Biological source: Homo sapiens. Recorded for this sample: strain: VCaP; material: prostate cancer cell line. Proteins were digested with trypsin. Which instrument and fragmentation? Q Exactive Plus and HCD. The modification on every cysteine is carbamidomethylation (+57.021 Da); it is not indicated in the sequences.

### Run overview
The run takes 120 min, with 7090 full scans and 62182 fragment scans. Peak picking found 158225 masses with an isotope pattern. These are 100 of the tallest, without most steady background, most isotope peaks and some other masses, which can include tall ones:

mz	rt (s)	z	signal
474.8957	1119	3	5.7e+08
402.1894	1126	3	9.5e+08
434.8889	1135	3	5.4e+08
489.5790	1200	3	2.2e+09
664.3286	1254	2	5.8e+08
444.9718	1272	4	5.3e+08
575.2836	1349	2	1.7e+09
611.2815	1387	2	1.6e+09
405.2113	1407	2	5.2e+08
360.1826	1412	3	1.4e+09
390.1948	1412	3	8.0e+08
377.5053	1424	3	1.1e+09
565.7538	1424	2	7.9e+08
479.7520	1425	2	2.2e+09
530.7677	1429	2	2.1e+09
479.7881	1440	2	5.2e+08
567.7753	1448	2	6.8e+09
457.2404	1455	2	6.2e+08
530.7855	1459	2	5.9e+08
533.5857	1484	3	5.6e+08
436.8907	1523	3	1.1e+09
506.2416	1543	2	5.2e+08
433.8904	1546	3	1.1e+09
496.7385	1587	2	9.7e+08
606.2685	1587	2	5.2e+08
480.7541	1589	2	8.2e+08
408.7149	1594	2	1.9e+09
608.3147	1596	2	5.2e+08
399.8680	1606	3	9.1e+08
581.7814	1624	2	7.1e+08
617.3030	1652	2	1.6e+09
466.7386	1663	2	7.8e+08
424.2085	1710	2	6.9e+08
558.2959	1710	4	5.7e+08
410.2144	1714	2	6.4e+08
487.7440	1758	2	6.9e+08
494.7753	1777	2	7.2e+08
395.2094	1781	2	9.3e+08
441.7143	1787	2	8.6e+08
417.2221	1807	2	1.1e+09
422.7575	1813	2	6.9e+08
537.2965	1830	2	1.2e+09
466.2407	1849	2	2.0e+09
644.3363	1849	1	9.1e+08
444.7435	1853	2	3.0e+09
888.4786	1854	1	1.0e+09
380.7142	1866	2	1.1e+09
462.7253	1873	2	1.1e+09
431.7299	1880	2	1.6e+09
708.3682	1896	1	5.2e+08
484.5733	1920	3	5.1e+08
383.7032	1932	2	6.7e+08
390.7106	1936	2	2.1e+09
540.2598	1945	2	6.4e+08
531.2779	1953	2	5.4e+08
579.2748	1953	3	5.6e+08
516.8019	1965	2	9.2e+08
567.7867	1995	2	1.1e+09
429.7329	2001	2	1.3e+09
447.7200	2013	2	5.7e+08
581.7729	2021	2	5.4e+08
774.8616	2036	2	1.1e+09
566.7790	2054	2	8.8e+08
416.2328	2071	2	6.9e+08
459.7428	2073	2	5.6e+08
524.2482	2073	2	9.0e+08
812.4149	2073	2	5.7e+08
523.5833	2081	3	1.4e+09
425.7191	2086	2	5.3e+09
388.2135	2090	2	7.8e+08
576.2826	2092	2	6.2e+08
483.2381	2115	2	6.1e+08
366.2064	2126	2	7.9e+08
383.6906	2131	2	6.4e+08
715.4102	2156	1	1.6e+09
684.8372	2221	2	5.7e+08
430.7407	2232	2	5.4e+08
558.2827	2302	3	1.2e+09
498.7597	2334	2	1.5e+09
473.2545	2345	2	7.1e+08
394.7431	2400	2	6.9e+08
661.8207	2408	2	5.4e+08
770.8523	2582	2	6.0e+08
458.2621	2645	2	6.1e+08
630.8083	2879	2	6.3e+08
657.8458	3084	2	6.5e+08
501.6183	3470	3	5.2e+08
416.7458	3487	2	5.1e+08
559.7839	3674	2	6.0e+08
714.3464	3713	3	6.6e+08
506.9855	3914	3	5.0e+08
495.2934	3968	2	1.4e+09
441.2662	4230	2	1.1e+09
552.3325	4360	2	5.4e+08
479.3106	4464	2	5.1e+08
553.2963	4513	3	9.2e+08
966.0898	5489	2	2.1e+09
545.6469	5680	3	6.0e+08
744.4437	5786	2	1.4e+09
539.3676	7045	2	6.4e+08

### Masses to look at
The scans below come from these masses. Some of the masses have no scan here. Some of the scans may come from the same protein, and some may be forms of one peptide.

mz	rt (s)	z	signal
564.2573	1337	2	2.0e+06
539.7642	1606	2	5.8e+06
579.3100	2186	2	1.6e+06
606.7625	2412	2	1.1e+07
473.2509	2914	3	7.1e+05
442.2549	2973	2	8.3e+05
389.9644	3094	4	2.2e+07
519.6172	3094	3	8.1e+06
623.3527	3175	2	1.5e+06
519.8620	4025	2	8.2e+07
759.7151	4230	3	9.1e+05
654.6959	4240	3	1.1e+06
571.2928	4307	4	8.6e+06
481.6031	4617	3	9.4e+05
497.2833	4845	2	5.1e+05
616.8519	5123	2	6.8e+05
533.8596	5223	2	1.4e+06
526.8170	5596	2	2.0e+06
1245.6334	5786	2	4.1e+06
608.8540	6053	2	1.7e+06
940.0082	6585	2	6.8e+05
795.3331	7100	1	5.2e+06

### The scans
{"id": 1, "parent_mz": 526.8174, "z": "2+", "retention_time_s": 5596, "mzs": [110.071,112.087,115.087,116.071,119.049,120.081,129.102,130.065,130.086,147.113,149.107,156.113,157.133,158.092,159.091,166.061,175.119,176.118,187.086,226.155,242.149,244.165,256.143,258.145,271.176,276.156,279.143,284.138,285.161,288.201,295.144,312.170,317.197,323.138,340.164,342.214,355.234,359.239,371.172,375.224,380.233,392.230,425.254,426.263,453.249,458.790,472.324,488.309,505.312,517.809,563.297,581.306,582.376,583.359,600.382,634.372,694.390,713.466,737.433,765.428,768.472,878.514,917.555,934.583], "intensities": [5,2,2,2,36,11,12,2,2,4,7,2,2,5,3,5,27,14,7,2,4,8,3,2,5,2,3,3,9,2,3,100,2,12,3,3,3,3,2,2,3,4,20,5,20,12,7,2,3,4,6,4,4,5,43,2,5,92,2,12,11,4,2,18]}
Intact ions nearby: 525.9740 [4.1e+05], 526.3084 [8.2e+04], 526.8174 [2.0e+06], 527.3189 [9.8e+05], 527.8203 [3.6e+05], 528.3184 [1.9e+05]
Matched peaks:
y1 +R: 175.119
y2 +L: 288.201
y3 +A: 359.239
y4 +L: 472.324
y5 +Q: 600.382
b3 +KVN: 342.214
b4 +E[Dehydrated]: 453.249
b5 +Q: 581.306
b6 +L: 694.390
b7 +A: 765.428
b8 +L: 878.514
y1-NH3: 158.092
y2-NH3: 271.176
y5-NH3: 583.359
b5-H2O: 563.297
a4: 425.254
a7: 737.433
precursor-H2O(2+): 517.809
imm(R-NH3): 112.087
Sequence: KVNE[Dehydrated]QLALR, 0.85; alternatively another sequence or form, 0.15
Source protein: Centrosomal protein of 290 kDa (CEP290, O15078)

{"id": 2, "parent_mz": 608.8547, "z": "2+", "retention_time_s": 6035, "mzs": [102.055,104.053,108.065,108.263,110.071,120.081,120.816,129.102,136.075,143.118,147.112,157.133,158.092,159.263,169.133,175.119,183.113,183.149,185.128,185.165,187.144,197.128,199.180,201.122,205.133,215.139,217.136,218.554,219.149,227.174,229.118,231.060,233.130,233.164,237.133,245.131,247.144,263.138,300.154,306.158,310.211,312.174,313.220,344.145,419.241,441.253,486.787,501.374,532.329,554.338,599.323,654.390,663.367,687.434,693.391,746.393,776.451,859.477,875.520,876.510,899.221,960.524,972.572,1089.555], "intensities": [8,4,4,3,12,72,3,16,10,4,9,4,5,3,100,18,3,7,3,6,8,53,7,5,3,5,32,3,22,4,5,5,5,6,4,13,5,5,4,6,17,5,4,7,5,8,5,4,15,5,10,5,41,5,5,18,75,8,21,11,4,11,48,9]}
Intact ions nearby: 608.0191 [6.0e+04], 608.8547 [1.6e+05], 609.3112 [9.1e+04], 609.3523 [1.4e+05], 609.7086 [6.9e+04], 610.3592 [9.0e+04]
Matched peaks:
y1 +R: 175.119
y2 +M: 306.158
y3 +I: 419.241
y4 +I: 532.329
y5 +M: 663.367
y6 +I: 776.451
y7 +V: 875.520
y8 +P: 972.572
y8(2+): 486.787
b2 +LM: 245.131
b4 +PV: 441.253
b5 +I: 554.338
y1-NH3: 158.092
a2: 217.136
internal PVI: 310.211
imm(M): 104.053
Sequence: LMPVIMIIMR, 0.99
Source protein: Glutamine--fructose-6-phosphate aminotransferase [isomerizing] 1 (GFPT1, Q06210)

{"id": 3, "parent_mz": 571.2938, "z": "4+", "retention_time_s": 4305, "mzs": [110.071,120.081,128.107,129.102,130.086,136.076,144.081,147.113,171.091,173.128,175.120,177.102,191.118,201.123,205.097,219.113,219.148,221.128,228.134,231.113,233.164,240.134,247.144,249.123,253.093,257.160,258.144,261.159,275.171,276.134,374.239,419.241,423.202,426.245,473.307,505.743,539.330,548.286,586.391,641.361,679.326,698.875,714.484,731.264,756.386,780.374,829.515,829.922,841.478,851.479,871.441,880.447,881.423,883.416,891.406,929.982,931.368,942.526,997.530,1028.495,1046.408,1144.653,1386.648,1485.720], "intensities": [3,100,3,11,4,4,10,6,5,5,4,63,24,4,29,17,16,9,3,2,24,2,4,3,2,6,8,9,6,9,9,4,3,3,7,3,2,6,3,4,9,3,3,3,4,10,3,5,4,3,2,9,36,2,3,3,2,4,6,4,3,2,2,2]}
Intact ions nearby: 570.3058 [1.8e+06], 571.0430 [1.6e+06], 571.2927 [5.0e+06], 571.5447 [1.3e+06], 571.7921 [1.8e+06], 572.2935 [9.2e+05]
Matched peaks: no ion series assigned
Sequence: not identified

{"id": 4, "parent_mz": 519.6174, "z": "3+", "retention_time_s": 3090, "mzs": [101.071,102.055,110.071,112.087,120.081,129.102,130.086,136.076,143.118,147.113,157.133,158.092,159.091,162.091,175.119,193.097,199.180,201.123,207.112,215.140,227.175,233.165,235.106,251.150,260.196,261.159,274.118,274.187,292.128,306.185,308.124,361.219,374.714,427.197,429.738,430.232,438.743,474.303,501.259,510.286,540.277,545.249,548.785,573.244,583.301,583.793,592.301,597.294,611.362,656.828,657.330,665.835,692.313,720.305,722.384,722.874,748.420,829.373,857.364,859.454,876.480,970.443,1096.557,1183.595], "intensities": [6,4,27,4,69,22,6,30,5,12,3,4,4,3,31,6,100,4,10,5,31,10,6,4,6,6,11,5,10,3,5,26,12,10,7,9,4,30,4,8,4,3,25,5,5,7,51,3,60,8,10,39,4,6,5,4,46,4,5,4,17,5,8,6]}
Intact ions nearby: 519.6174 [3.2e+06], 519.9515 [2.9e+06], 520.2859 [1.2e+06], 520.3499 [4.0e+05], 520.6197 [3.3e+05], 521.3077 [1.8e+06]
Matched peaks:
y1 +R: 175.119
y2 +V: 274.187
y3 +S: 361.219
y4 +L: 474.303
y5 +H: 611.362
y5(2+): 306.185
y6 +H: 748.420
y6(2+): 374.714
y7 +Q: 876.480
y7(2+): 438.743
y9 +GY: 1096.557
y9(2+): 548.785
y10 +S: 1183.595
y10(2+): 592.301
y11(2+) +F: 665.835
y12(2+) +L: 722.384
b2 +LL: 227.175
y1-NH3: 158.092
y7-NH3: 859.454
y7-H2O(2+): 429.738
y7-NH3(2+): 430.232
y9-NH3(2+): 540.277
y10-H2O(2+): 583.301
y10-NH3(2+): 583.793
y11-H2O(2+): 656.828
a2: 199.180
internal LS: 201.123
internal FS-CO: 207.112
internal LF-CO: 233.165
internal FS: 235.106
internal HL: 251.150
internal LF: 261.159
internal YQ: 292.128
internal SGY: 308.124
imm(Q): 101.071
imm(H): 110.071
imm(R-NH3): 112.087
imm(F): 120.081
imm(Y): 136.076
y11-H2O(2+) iso1: 657.330
Sequence: LLFSGYQHHLSVR, 0.99
Source protein: Ceroid-lipofuscinosis neuronal protein 6 (CLN6, Q9NWW5)

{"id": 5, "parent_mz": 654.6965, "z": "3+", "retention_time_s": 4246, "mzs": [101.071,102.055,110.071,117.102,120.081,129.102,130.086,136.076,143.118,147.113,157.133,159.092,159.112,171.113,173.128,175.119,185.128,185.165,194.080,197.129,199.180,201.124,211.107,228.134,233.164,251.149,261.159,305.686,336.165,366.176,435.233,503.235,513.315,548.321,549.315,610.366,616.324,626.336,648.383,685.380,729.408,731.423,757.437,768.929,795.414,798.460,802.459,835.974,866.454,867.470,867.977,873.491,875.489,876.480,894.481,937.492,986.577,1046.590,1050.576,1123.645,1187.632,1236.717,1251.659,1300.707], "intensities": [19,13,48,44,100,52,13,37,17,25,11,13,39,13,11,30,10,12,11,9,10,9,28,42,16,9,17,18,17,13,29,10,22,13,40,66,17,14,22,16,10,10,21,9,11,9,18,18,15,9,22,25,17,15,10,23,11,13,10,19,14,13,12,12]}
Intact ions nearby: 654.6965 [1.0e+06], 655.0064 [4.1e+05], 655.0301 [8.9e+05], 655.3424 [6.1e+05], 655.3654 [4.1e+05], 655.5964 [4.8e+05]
Matched peaks:
y1 +R: 175.119
y5: 549.315
y6 +V: 648.383
y7 +M[Oxidation]: 795.414
y8 +A: 866.454
y9 +A: 937.492
y10 +L: 1050.576
y11 +H: 1187.632
y12 +I: 1300.707
y14(2+) +HV: 768.929
y16(2+) +PT: 867.977
b2 +VQ: 228.134
b17(2+): 894.481
y7-CH4SO: 731.423
y8-CH4SO: 802.459
y9-CH4SO: 873.491
y10-CH4SO: 986.577
y12-CH4SO: 1236.717
y16-CH4SO(2+): 835.974
b2-NH3: 211.107
b7-H2O: 757.437
internal PTH: 336.165
internal PTHV: 435.233
internal PTHVI: 548.321
internal PTHVIH: 685.380
imm(Q): 101.071
imm(H): 110.071
imm(F): 120.081
Sequence: VQPTHVIHLAAM[Oxidation]VGGLFR, 0.99
Source protein: GDP-L-fucose synthase (GFUS, Q13630)

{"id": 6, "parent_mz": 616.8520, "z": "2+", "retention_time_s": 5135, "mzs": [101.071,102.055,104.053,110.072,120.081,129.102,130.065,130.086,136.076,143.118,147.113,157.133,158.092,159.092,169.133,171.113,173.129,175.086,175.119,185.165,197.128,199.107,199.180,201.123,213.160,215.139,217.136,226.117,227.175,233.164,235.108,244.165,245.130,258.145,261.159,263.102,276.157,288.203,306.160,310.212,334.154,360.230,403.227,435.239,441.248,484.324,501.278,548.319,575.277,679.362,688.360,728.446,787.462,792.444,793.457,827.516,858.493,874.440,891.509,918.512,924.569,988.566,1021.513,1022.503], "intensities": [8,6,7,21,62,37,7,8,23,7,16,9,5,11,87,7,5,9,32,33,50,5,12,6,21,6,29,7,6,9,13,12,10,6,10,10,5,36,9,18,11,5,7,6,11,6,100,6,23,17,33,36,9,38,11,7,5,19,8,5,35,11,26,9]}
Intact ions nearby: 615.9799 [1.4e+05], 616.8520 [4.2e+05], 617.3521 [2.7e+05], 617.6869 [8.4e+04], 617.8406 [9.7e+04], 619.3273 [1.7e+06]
Compared with scan 2, the neutral mass is about 15.99 Da heavier. The peaks in common include scan 2's b2, b4 and y1. Moved by the same mass: scan 2's y3 to 435.239, y4 to 548.319, y5 to 679.362, y6 to 792.444, y7 to 891.509.
Matched peaks:
y1 +R: 175.119
y3 +IM[Oxidation]: 435.239
y4 +I: 548.319
y5 +M: 679.362
y6 +I: 792.444
y7 +V: 891.509
y8 +P: 988.566
b2 +LM: 245.130
b4 +PV: 441.248
y1-NH3: 158.092
y4-CH4SO: 484.324
y6-CH4SO: 728.446
y7-CH4SO: 827.516
y8-CH4SO: 924.569
a2: 217.136
imm(M): 104.053
Sequence: LMPVIMIIM[Oxidation]R, 0.95; alternatively LMPVIM[Oxidation]IIMR, 0.05
Source protein: Glutamine--fructose-6-phosphate aminotransferase [isomerizing] 1 (GFPT1, Q06210)
Probably mixed in: IVFWLGDDLR, 2+, precursor 617.33. Ions: b2 213.160, y2 288.203, y3 403.227, y5 575.277, y6 688.360, y7 874.440, y8 1021.513

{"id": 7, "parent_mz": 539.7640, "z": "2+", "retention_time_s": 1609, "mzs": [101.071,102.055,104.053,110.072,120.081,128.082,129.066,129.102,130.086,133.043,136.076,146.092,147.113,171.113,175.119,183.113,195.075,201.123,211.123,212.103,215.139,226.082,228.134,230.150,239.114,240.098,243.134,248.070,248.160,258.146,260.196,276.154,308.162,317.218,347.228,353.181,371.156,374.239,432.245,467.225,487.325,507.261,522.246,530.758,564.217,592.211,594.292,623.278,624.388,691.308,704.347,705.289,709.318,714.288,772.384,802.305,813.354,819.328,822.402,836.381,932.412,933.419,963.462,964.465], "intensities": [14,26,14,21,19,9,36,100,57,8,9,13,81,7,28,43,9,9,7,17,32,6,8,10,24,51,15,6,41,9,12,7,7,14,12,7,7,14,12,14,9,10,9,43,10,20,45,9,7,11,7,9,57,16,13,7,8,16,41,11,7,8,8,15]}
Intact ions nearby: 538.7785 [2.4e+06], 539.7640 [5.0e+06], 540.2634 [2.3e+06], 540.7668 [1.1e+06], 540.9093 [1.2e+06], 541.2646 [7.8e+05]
Matched peaks:
y1 +K: 147.113
y2 +T: 248.160
y3 +V: 347.228
y4 +C: 507.261
y5 +S: 594.292
y6 +D: 709.318
y7 +L: 822.402
b8: 932.412
y1-H2O: 129.102
y1-NH3: 130.086
y2-H2O: 230.150
y6-H2O: 691.308
b2-H2O: 239.114
b2-NH3: 240.098
b3-NH3: 353.181
b4-H2O: 467.225
b6-H2O: 714.288
b7-H2O: 813.354
a1: 101.071
precursor-H2O(2+): 530.758
internal VT-H2O: 183.113
internal VT: 201.123
internal SC: 248.070
imm(C(cam)): 133.043
b8 iso1: 933.419
Sequence: QQLDSCVTK, 0.99
Source protein: Protein FAM136A (FAM136A, Q96C01)

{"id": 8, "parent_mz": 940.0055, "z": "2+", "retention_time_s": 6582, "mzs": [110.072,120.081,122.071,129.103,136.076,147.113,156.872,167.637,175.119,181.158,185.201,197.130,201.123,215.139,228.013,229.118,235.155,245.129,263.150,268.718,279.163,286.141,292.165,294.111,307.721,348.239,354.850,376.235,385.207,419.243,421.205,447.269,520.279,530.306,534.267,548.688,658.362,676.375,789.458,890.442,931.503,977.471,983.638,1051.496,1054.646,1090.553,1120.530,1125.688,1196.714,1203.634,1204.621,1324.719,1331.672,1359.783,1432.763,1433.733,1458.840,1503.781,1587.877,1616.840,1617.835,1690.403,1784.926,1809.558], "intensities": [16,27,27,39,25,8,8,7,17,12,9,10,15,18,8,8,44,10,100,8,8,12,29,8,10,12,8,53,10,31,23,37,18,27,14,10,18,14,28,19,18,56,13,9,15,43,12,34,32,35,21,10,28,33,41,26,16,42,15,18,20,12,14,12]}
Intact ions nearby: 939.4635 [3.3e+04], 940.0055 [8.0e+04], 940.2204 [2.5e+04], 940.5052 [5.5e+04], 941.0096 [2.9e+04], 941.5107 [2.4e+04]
Matched peaks: no ion series assigned
Sequence: no peptide assigned

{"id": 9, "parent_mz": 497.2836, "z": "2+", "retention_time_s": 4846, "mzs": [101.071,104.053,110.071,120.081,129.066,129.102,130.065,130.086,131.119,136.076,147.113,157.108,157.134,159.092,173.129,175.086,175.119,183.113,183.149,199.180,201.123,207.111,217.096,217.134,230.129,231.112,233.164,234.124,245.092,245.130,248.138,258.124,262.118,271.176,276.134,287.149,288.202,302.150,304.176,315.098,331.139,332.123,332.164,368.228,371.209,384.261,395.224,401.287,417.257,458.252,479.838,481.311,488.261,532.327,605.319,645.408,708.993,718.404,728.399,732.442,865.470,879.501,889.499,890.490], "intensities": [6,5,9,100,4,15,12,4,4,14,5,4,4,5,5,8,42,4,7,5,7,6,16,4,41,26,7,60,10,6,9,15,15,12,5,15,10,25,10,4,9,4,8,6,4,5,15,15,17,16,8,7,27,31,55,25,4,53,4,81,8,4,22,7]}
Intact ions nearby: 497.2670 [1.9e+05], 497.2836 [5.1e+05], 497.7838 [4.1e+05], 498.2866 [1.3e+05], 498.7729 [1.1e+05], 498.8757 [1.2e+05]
Matched peaks:
y1 +R: 175.119
y2 +L: 288.202
y3 +L: 401.287
y4 +M: 532.327
y5 +L: 645.408
y6 +S: 732.442
y7 +F: 879.501
b2 +NF: 262.118
y1-H2O: 157.108
y2-NH3: 271.176
y3-NH3: 384.261
b2-NH3: 245.092
b3-H2O: 331.139
b3-NH3: 332.123
a2: 234.124
internal SL-CO: 173.129
internal SL-H2O: 183.113
internal SL: 201.123
internal LM-CO: 217.134
internal LM: 245.130
internal SLM: 332.164
imm(M): 104.053
imm(F): 120.081
Sequence: NFSLMLLR, 0.99
Source protein: T-cell receptor gamma alternate reading frame protein (TRGC1, A2JGV3)

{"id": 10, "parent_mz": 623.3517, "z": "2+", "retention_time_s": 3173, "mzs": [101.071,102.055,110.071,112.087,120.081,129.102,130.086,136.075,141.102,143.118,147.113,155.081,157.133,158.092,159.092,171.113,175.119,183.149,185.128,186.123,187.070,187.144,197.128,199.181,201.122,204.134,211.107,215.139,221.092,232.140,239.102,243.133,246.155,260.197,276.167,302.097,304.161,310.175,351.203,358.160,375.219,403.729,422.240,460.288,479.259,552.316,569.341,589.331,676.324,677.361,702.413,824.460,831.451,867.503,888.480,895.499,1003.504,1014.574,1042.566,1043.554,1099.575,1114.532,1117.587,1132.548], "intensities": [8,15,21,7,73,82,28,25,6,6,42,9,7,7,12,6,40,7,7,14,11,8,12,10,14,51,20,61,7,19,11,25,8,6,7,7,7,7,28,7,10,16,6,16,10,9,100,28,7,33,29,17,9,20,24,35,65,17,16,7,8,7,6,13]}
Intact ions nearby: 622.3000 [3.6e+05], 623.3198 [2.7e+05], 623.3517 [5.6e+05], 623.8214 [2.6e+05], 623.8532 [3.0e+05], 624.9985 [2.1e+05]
Matched peaks:
y1 +K: 147.113
y2 +G: 204.134
y3 +F: 351.203
y4 +A: 422.240
y5 +G: 479.259
y7 +PT: 677.361
b5: 569.341
b8 +PTG: 824.460
b9 +A: 895.499
b10 +F: 1042.566
y1-H2O: 129.102
y1-NH3: 130.086
y2-H2O: 186.123
b5-NH3: 552.316
b7-H2O(2+): 375.219
b8-H2O(2+): 403.729
a9: 867.503
a10: 1014.574
imm(R-NH3): 112.087
imm(F): 120.081
Sequence: RLLADPTGAFGK, 0.99
Source protein: Peroxiredoxin-5, mitochondrial (PRDX5, P30044)

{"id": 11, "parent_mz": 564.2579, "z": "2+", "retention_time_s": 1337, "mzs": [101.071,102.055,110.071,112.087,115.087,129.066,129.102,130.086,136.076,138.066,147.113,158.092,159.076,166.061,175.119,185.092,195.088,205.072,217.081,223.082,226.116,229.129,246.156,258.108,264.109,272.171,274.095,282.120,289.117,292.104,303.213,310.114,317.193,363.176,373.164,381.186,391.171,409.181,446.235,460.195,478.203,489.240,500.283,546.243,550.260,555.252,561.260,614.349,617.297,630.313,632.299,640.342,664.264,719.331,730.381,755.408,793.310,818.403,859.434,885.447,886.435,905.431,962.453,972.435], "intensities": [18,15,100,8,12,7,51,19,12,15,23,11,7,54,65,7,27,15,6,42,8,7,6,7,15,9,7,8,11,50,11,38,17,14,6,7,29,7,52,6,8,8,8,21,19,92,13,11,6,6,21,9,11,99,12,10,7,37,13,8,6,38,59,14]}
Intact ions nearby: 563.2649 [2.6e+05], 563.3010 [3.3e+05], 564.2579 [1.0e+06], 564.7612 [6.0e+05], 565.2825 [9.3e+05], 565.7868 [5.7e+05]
Matched peaks:
y1 +R: 175.119
y2 +A: 246.156
y3 +A: 317.193
y4 +E: 446.235
y5 +D: 561.260
y6 +A: 632.299
y7 +S: 719.331
y8 +V: 818.403
y9 +S: 905.431
y10 +G: 962.453
b1 +[Formyl]-H: 166.061
b2 +G: 223.082
b3 +S: 310.114
b4 +V: 409.181
y1-NH3: 158.092
y2-NH3: 229.129
b2-H2O: 205.072
b3-H2O: 292.104
b4-H2O: 391.171
b5-H2O: 478.203
b7-H2O: 664.264
b8-H2O: 793.310
a1: 138.066
a2: 195.088
a3: 282.120
a4: 381.186
precursor-H2O(2+): 555.252
internal SA: 159.076
imm(E): 102.055
imm(H): 110.071
imm(R-NH3): 112.087
Sequence: [Formyl]-HGSVSADEAAR, 0.90
Source protein: Ceroid-lipofuscinosis neuronal protein 6 (CLN6, Q9NWW5)

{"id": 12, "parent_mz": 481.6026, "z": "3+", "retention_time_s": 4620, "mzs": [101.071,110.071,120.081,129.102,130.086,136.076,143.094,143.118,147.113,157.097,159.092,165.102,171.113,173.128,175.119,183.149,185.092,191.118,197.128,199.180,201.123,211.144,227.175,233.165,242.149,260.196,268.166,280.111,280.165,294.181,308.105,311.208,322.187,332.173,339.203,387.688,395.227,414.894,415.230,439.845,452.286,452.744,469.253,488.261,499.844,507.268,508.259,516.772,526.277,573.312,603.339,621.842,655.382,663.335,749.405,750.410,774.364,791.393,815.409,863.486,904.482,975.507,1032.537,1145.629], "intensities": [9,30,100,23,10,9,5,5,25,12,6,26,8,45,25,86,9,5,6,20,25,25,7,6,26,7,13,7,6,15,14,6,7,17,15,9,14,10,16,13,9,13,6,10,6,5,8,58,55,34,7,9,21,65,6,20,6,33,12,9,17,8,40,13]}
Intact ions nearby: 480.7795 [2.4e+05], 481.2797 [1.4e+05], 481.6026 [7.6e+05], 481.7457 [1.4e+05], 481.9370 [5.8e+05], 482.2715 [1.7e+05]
Matched peaks:
y1 +R: 175.119
y2 +F: 322.187
y3 +F: 469.253
y4 +G: 526.277
y5 +H: 663.335
y5(2+): 332.173
y6 +Q: 791.393
y7 +L: 904.482
y7(2+): 452.744
y8 +A: 975.507
y8(2+): 488.261
y9 +G: 1032.537
y9(2+): 516.772
y10 +L: 1145.629
y10(2+): 573.312
y11(2+) +P: 621.842
y11(3+): 414.894
b2 +IS: 201.123
y6-NH3: 774.364
y6-NH3(2+): 387.688
y9-NH3(2+): 508.259
b3-H2O: 280.165
a2: 173.128
internal LG-CO: 143.118
internal SP-CO: 157.097
internal LG: 171.113
internal PL-CO: 183.149
internal SP: 185.092
internal PL: 211.144
internal LQ: 242.149
internal PLG: 268.166
internal PLGA: 339.203
internal PLGAL: 452.286
imm(Q): 101.071
imm(H): 110.071
imm(F): 120.081
y11(3+) iso1: 415.230
Sequence: ISPLGALQHGFFR, 0.99
Source protein: Dual specificity tyrosine-phosphorylation-regulated kinase 1B (DYRK1B, Q9Y463)

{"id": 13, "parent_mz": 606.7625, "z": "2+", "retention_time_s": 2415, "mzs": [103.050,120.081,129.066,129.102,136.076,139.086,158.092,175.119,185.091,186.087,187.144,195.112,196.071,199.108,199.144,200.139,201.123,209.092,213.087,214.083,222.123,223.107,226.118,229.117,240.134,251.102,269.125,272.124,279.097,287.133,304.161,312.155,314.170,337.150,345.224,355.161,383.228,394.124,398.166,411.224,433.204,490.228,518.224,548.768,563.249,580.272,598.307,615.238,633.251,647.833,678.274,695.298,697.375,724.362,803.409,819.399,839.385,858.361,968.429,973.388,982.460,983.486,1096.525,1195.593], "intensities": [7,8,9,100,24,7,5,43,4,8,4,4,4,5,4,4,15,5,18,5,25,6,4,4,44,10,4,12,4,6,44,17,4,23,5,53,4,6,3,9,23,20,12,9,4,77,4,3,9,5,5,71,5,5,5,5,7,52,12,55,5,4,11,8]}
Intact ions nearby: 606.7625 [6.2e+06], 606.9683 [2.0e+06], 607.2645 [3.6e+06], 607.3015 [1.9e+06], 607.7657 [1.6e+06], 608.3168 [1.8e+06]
Matched peaks:
y1 +R: 175.119
y2 +E: 304.161
y3 +E: 433.204
y4 +F: 580.272
y5 +D: 695.298
y6 +Y: 858.361
y7 +D: 973.388
b2 +[Gln->pyro-Glu]-QK: 240.134
b3 +D: 355.161
b4 +Y: 518.224
b5 +D: 633.251
y1-NH3: 158.092
y2-NH3: 287.133
y4-NH3: 563.249
y5-NH3: 678.274
b2-H2O: 222.123
b2-NH3: 223.107
b3-H2O: 337.150
b4-NH3(2+): 251.102
b5-H2O: 615.238
a4: 490.228
internal DY: 279.097
internal DYD: 394.124
imm(F): 120.081
imm(Y): 136.076
Sequence: [Gln->pyro-Glu]-QKDYDFEER, 0.99
Source protein: Zinc finger matrin-type protein 2 (ZMAT2, Q96NC0)

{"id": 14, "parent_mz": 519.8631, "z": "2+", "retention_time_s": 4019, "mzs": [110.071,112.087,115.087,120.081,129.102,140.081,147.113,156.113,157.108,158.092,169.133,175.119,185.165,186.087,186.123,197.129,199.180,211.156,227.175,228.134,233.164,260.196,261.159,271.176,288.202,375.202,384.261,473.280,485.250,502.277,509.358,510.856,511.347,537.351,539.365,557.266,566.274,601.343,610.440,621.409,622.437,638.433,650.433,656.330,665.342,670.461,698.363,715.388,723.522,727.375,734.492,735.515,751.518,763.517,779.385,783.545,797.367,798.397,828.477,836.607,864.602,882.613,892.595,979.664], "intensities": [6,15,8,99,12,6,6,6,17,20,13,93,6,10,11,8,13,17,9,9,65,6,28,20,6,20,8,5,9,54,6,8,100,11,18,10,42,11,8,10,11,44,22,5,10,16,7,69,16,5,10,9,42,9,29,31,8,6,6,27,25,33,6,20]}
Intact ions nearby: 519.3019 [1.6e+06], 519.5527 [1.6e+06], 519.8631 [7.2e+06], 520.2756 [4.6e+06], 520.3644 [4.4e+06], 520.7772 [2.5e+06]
Matched peaks:
y1 +R: 175.119
y2 +L: 288.202
y6: 670.461
y7 +L: 783.545
y8 +V: 882.613
b5: 539.365
b6 +V: 638.433
b7 +L: 751.518
b8 +L: 864.602
y1-H2O: 157.108
y1-NH3: 158.092
y2-NH3: 271.176
y3-NH3: 384.261
b6-NH3: 621.409
b7-NH3: 734.492
a6: 610.440
a7: 723.522
a8: 836.607
precursor-H2O(2+): 510.856
precursor-NH3(2+): 511.347
imm(R-NH3): 112.087
Sequence: RVLGLVLLR, 0.99
Source protein: Small nuclear ribonucleoprotein-associated proteins B and B' (SNRPB, P14678) (or a close relative)
Probably mixed in: FLNVPM[Oxidation]FR, 2+, precursor 520.27. Ions: b2 261.159, b3 375.202, y4 566.274, y5 665.342, y6 779.385

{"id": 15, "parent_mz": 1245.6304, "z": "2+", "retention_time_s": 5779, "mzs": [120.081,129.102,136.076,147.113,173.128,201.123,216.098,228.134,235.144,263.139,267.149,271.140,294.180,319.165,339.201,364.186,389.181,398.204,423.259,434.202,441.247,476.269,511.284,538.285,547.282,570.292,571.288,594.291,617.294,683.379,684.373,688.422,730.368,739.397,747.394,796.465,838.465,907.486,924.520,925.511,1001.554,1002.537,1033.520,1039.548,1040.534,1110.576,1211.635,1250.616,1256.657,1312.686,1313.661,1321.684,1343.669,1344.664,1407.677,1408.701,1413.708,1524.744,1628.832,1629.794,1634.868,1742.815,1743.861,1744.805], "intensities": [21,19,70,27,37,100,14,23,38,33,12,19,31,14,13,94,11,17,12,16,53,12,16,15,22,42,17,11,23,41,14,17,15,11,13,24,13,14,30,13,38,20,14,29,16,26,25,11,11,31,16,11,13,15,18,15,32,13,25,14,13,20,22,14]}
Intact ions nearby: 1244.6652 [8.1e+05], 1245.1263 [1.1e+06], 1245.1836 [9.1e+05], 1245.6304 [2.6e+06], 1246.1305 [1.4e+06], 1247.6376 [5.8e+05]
Matched peaks:
y1 +K: 147.113
y2 +F: 294.180
y3 +F: 441.247
y4 +E: 570.292
y5 +L: 683.379
y6 +L: 796.465
y7 +Q: 924.520
y8 +D: 1039.548
y9 +A: 1110.576
y10 +T: 1211.635
y11 +T: 1312.686
y12 +T: 1413.708
y14 +SQ: 1628.832
y15 +N[Deamidated]: 1743.861
b2 +TV: 201.123
b3 +Y: 364.186
b7: 747.394
y1-H2O: 129.102
y7-NH3: 907.486
y13-NH3: 1524.744
b6-NH3: 617.294
b7-NH3: 730.368
a2: 173.128
internal SQ: 216.098
internal NL: 228.134
internal VY-CO: 235.144
internal VY: 263.139
internal VGN: 271.140
internal YVGN: 434.202
imm(F): 120.081
imm(Y): 136.076
Sequence: TVYVGNLN[Deamidated]SQTTTADQLLEFFK, 0.50; alternatively TVYVGNLNSQTTTADQLLEFFK picked at isotope +1, 0.25; alternatively TVYVGNLNSQ[Deamidated]TTTADQLLEFFK, 0.25
Source protein: Isoform 2 of Splicing regulatory glutamine/lysine-rich protein 1 (SREK1, Q8WXA9-2) (or a close relative)

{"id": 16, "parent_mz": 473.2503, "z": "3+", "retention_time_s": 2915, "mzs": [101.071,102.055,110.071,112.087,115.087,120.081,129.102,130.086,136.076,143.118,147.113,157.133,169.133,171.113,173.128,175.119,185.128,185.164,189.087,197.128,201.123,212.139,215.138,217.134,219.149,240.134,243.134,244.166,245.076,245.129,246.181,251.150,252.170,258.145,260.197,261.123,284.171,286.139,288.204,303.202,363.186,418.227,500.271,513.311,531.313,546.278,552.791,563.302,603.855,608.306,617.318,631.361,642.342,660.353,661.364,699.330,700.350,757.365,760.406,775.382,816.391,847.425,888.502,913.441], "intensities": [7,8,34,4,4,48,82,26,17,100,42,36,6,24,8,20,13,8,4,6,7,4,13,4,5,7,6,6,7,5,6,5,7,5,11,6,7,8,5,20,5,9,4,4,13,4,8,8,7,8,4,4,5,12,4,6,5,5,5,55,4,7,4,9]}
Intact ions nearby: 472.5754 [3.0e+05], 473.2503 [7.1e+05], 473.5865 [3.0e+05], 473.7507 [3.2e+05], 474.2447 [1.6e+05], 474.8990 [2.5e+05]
Matched peaks:
y1 +K: 147.113
y2 +L: 260.197
y5 +LEE: 631.361
y6 +E: 760.406
y7 +K: 888.502
y9(2+) +SE: 552.791
y10(2+) +E: 617.318
b2 +AL: 185.128
y1-H2O: 129.102
y1-NH3: 130.086
y4-H2O: 500.271
y10-H2O(2+): 608.306
a2: 157.133
imm(E): 102.055
Sequence: ALESEKELEELK, 0.90
Source protein: Centrosomal protein of 290 kDa (CEP290, O15078)

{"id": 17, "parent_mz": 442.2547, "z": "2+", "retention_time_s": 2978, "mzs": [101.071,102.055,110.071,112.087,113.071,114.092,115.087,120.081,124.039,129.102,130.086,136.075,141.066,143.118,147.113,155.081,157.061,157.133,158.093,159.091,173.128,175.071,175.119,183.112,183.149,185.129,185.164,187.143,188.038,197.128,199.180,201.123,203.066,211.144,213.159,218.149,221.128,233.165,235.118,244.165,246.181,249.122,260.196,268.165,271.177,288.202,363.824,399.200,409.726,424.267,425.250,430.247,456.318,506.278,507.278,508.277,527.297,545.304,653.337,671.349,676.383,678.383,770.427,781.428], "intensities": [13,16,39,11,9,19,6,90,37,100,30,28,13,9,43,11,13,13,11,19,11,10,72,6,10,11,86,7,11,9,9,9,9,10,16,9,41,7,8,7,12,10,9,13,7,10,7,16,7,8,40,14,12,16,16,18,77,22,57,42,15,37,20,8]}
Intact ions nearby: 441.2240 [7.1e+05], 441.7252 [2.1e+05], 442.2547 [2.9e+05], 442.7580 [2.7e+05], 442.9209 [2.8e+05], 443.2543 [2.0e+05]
Matched peaks:
y1 +K: 147.113
y3 +PW: 430.247
y4 +P: 527.297
y6 +GS: 671.349
y7 +V: 770.427
b2 +LV: 213.159
y1-H2O: 129.102
y1-NH3: 130.086
y6-H2O: 653.337
a2: 185.164
imm(W): 159.091
Sequence: LVGSPPWK, 0.99
Source protein: RPA-interacting protein (RPAIN, Q86UA6)

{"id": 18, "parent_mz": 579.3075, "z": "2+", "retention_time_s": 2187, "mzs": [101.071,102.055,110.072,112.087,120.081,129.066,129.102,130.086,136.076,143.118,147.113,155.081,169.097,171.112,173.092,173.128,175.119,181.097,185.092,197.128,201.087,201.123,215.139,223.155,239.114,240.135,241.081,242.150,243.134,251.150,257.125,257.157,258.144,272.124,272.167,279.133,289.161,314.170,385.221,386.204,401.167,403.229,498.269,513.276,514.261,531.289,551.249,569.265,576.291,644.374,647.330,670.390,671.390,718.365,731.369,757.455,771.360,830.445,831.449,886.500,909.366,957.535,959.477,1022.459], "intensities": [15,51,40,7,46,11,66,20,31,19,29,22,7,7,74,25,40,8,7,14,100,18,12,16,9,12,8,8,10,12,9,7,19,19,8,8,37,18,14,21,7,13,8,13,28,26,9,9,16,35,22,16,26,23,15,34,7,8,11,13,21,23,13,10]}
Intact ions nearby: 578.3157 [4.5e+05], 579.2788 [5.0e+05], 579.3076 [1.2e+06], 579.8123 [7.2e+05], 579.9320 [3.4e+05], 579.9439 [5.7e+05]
Matched peaks:
y1 +K: 147.113
y3 +QQ: 403.229
y4 +Q: 531.289
y5 +L: 644.374
y6 +L: 757.455
y7 +E: 886.500
y8 +A: 957.535
b2 +AE: 201.087
b3 +A: 272.124
b4 +E: 401.167
y1-H2O: 129.102
y1-NH3: 130.086
y2-NH3: 258.144
y3-H2O: 385.221
y3-NH3: 386.204
y4-H2O: 513.276
y4-NH3: 514.261
a2: 173.092
internal AEL: 314.170
internal LQQQ: 498.269
imm(Q): 101.071
imm(E): 102.055
Sequence: AEAELLQQQK, 0.90
Source protein: Plectin (PLEC, Q15149)

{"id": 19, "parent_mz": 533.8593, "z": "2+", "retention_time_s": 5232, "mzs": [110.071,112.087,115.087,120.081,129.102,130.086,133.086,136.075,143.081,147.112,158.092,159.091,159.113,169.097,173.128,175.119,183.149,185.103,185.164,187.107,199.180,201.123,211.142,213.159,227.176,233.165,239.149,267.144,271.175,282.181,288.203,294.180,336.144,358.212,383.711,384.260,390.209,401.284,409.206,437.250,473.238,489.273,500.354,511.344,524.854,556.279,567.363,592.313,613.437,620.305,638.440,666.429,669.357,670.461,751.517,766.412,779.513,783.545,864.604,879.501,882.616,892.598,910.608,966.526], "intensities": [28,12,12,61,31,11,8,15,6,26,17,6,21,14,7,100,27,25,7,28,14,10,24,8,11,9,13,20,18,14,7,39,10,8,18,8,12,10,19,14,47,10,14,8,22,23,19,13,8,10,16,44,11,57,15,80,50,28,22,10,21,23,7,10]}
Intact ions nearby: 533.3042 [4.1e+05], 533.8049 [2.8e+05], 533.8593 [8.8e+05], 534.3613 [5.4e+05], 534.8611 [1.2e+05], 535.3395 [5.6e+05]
Relative to scan 14, the neutral mass is about 27.99 Da heavier. Shared peaks include that scan's y1, y2, y6, y7 and y8. Shifted by that mass: that scan's b5 to 567.363, b6 to 666.429, b7 to 779.513, b8 to 892.598.
Matched peaks:
y1 +R: 175.119
y2 +L: 288.203
y3 +L: 401.284
y4 +V: 500.354
y5 +L: 613.437
y6 +G: 670.461
y7 +L: 783.545
y8 +V: 882.616
b1 +[Formyl]-R: 185.103
b5: 567.363
b6 +V: 666.429
b7 +L: 779.513
b8 +L: 892.598
y1-NH3: 158.092
y2-NH3: 271.175
y3-NH3: 384.260
b2-NH3: 267.144
b4-NH3: 437.250
a7: 751.517
a8: 864.604
precursor-H2O(2+): 524.854
imm(R-NH3): 112.087
Sequence: [Formyl]-RVLGLVLLR, 0.90
Source protein: Small nuclear ribonucleoprotein-associated proteins B and B' (SNRPB, P14678) (or a close relative)

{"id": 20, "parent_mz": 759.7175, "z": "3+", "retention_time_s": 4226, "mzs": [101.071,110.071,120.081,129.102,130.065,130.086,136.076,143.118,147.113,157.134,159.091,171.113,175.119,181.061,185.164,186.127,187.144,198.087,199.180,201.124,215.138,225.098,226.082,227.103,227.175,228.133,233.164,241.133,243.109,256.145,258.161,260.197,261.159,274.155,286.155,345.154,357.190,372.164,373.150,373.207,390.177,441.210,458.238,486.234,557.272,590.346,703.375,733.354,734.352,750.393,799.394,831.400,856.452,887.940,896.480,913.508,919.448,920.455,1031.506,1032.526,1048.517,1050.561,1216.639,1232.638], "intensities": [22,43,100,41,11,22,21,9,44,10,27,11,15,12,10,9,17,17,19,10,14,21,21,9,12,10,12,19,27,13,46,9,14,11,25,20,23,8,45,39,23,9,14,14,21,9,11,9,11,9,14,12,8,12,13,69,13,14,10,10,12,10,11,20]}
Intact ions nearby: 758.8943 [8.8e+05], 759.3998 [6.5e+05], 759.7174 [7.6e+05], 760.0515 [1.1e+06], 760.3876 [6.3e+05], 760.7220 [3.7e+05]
Matched peaks:
y1 +K: 147.113
y2 +I: 260.197
y6: 703.375
y8 +PL: 913.508
y9 +H: 1050.561
y14(2+): 831.400
y15(2+) +L: 887.940
b2 +QN: 243.109
b3 +F: 390.177
y1-H2O: 129.102
y1-NH3: 130.086
y8-NH3: 896.480
b2-H2O: 225.098
b2-NH3: 226.082
b3-H2O: 372.164
b3-NH3: 373.150
b4-NH3: 486.234
a1: 101.071
internal LT-CO: 187.144
internal LL-CO: 199.180
internal LT: 215.138
internal LL: 227.175
internal NI: 228.133
internal FL-CO: 233.164
internal FL: 261.159
imm(H): 110.071
imm(F): 120.081
Sequence: QNFLLFDM[Oxidation]TTHPLTNNNIK, 0.99
Source protein: Golgi phosphoprotein 3 (GOLPH3, Q9H4A6)

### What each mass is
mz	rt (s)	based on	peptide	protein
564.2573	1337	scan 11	[Formyl]-HGSVSADEAAR	CLN6
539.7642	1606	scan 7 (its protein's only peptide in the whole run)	QQLDSCVTK	FAM136A (rests on one peptide)
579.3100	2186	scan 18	AEAELLQQQK	PLEC
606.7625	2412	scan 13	[Gln->pyro-Glu]-QKDYDFEER	ZMAT2
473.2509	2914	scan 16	ALESEKELEELK	CEP290
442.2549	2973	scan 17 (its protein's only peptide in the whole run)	LVGSPPWK	RPAIN (rests on one peptide)
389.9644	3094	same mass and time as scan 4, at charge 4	LLFSGYQHHLSVR	CLN6
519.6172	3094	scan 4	LLFSGYQHHLSVR	CLN6
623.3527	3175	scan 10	RLLADPTGAFGK	PRDX5
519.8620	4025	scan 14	RVLGLVLLR	SNRPB (or a close relative)
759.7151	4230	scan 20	QNFLLFDM[Oxidation]TTHPLTNNNIK	GOLPH3
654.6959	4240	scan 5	VQPTHVIHLAAM[Oxidation]VGGLFR	GFUS
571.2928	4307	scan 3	no label	-
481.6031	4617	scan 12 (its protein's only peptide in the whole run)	ISPLGALQHGFFR	DYRK1B (rests on one peptide)
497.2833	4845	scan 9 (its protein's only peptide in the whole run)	NFSLMLLR	TRGC1 (rests on one peptide)
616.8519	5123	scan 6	LMPVIMIIM[Oxidation]R (site uncertain)	GFPT1
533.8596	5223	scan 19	[Formyl]-RVLGLVLLR	SNRPB (or a close relative)
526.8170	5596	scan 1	KVNE[Dehydrated]QLALR	CEP290
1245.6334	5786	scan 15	TVYVGNLN[Deamidated]SQTTTADQLLEFFK (modification uncertain)	SREK1 (or a close relative)
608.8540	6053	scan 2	LMPVIMIIMR	GFPT1
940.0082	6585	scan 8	no label	-
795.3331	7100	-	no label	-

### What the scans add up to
- Scans 1 and 16: 2 peptides of Centrosomal protein of 290 kDa (CEP290, O15078). These scans cover residues 143-151 and 1979-1990 of its 2479 residues.
- Scans 4 and 11: 2 peptides of Ceroid-lipofuscinosis neuronal protein 6 (CLN6, Q9NWW5). These scans cover residues 29-39 and 137-149 of its 311 residues.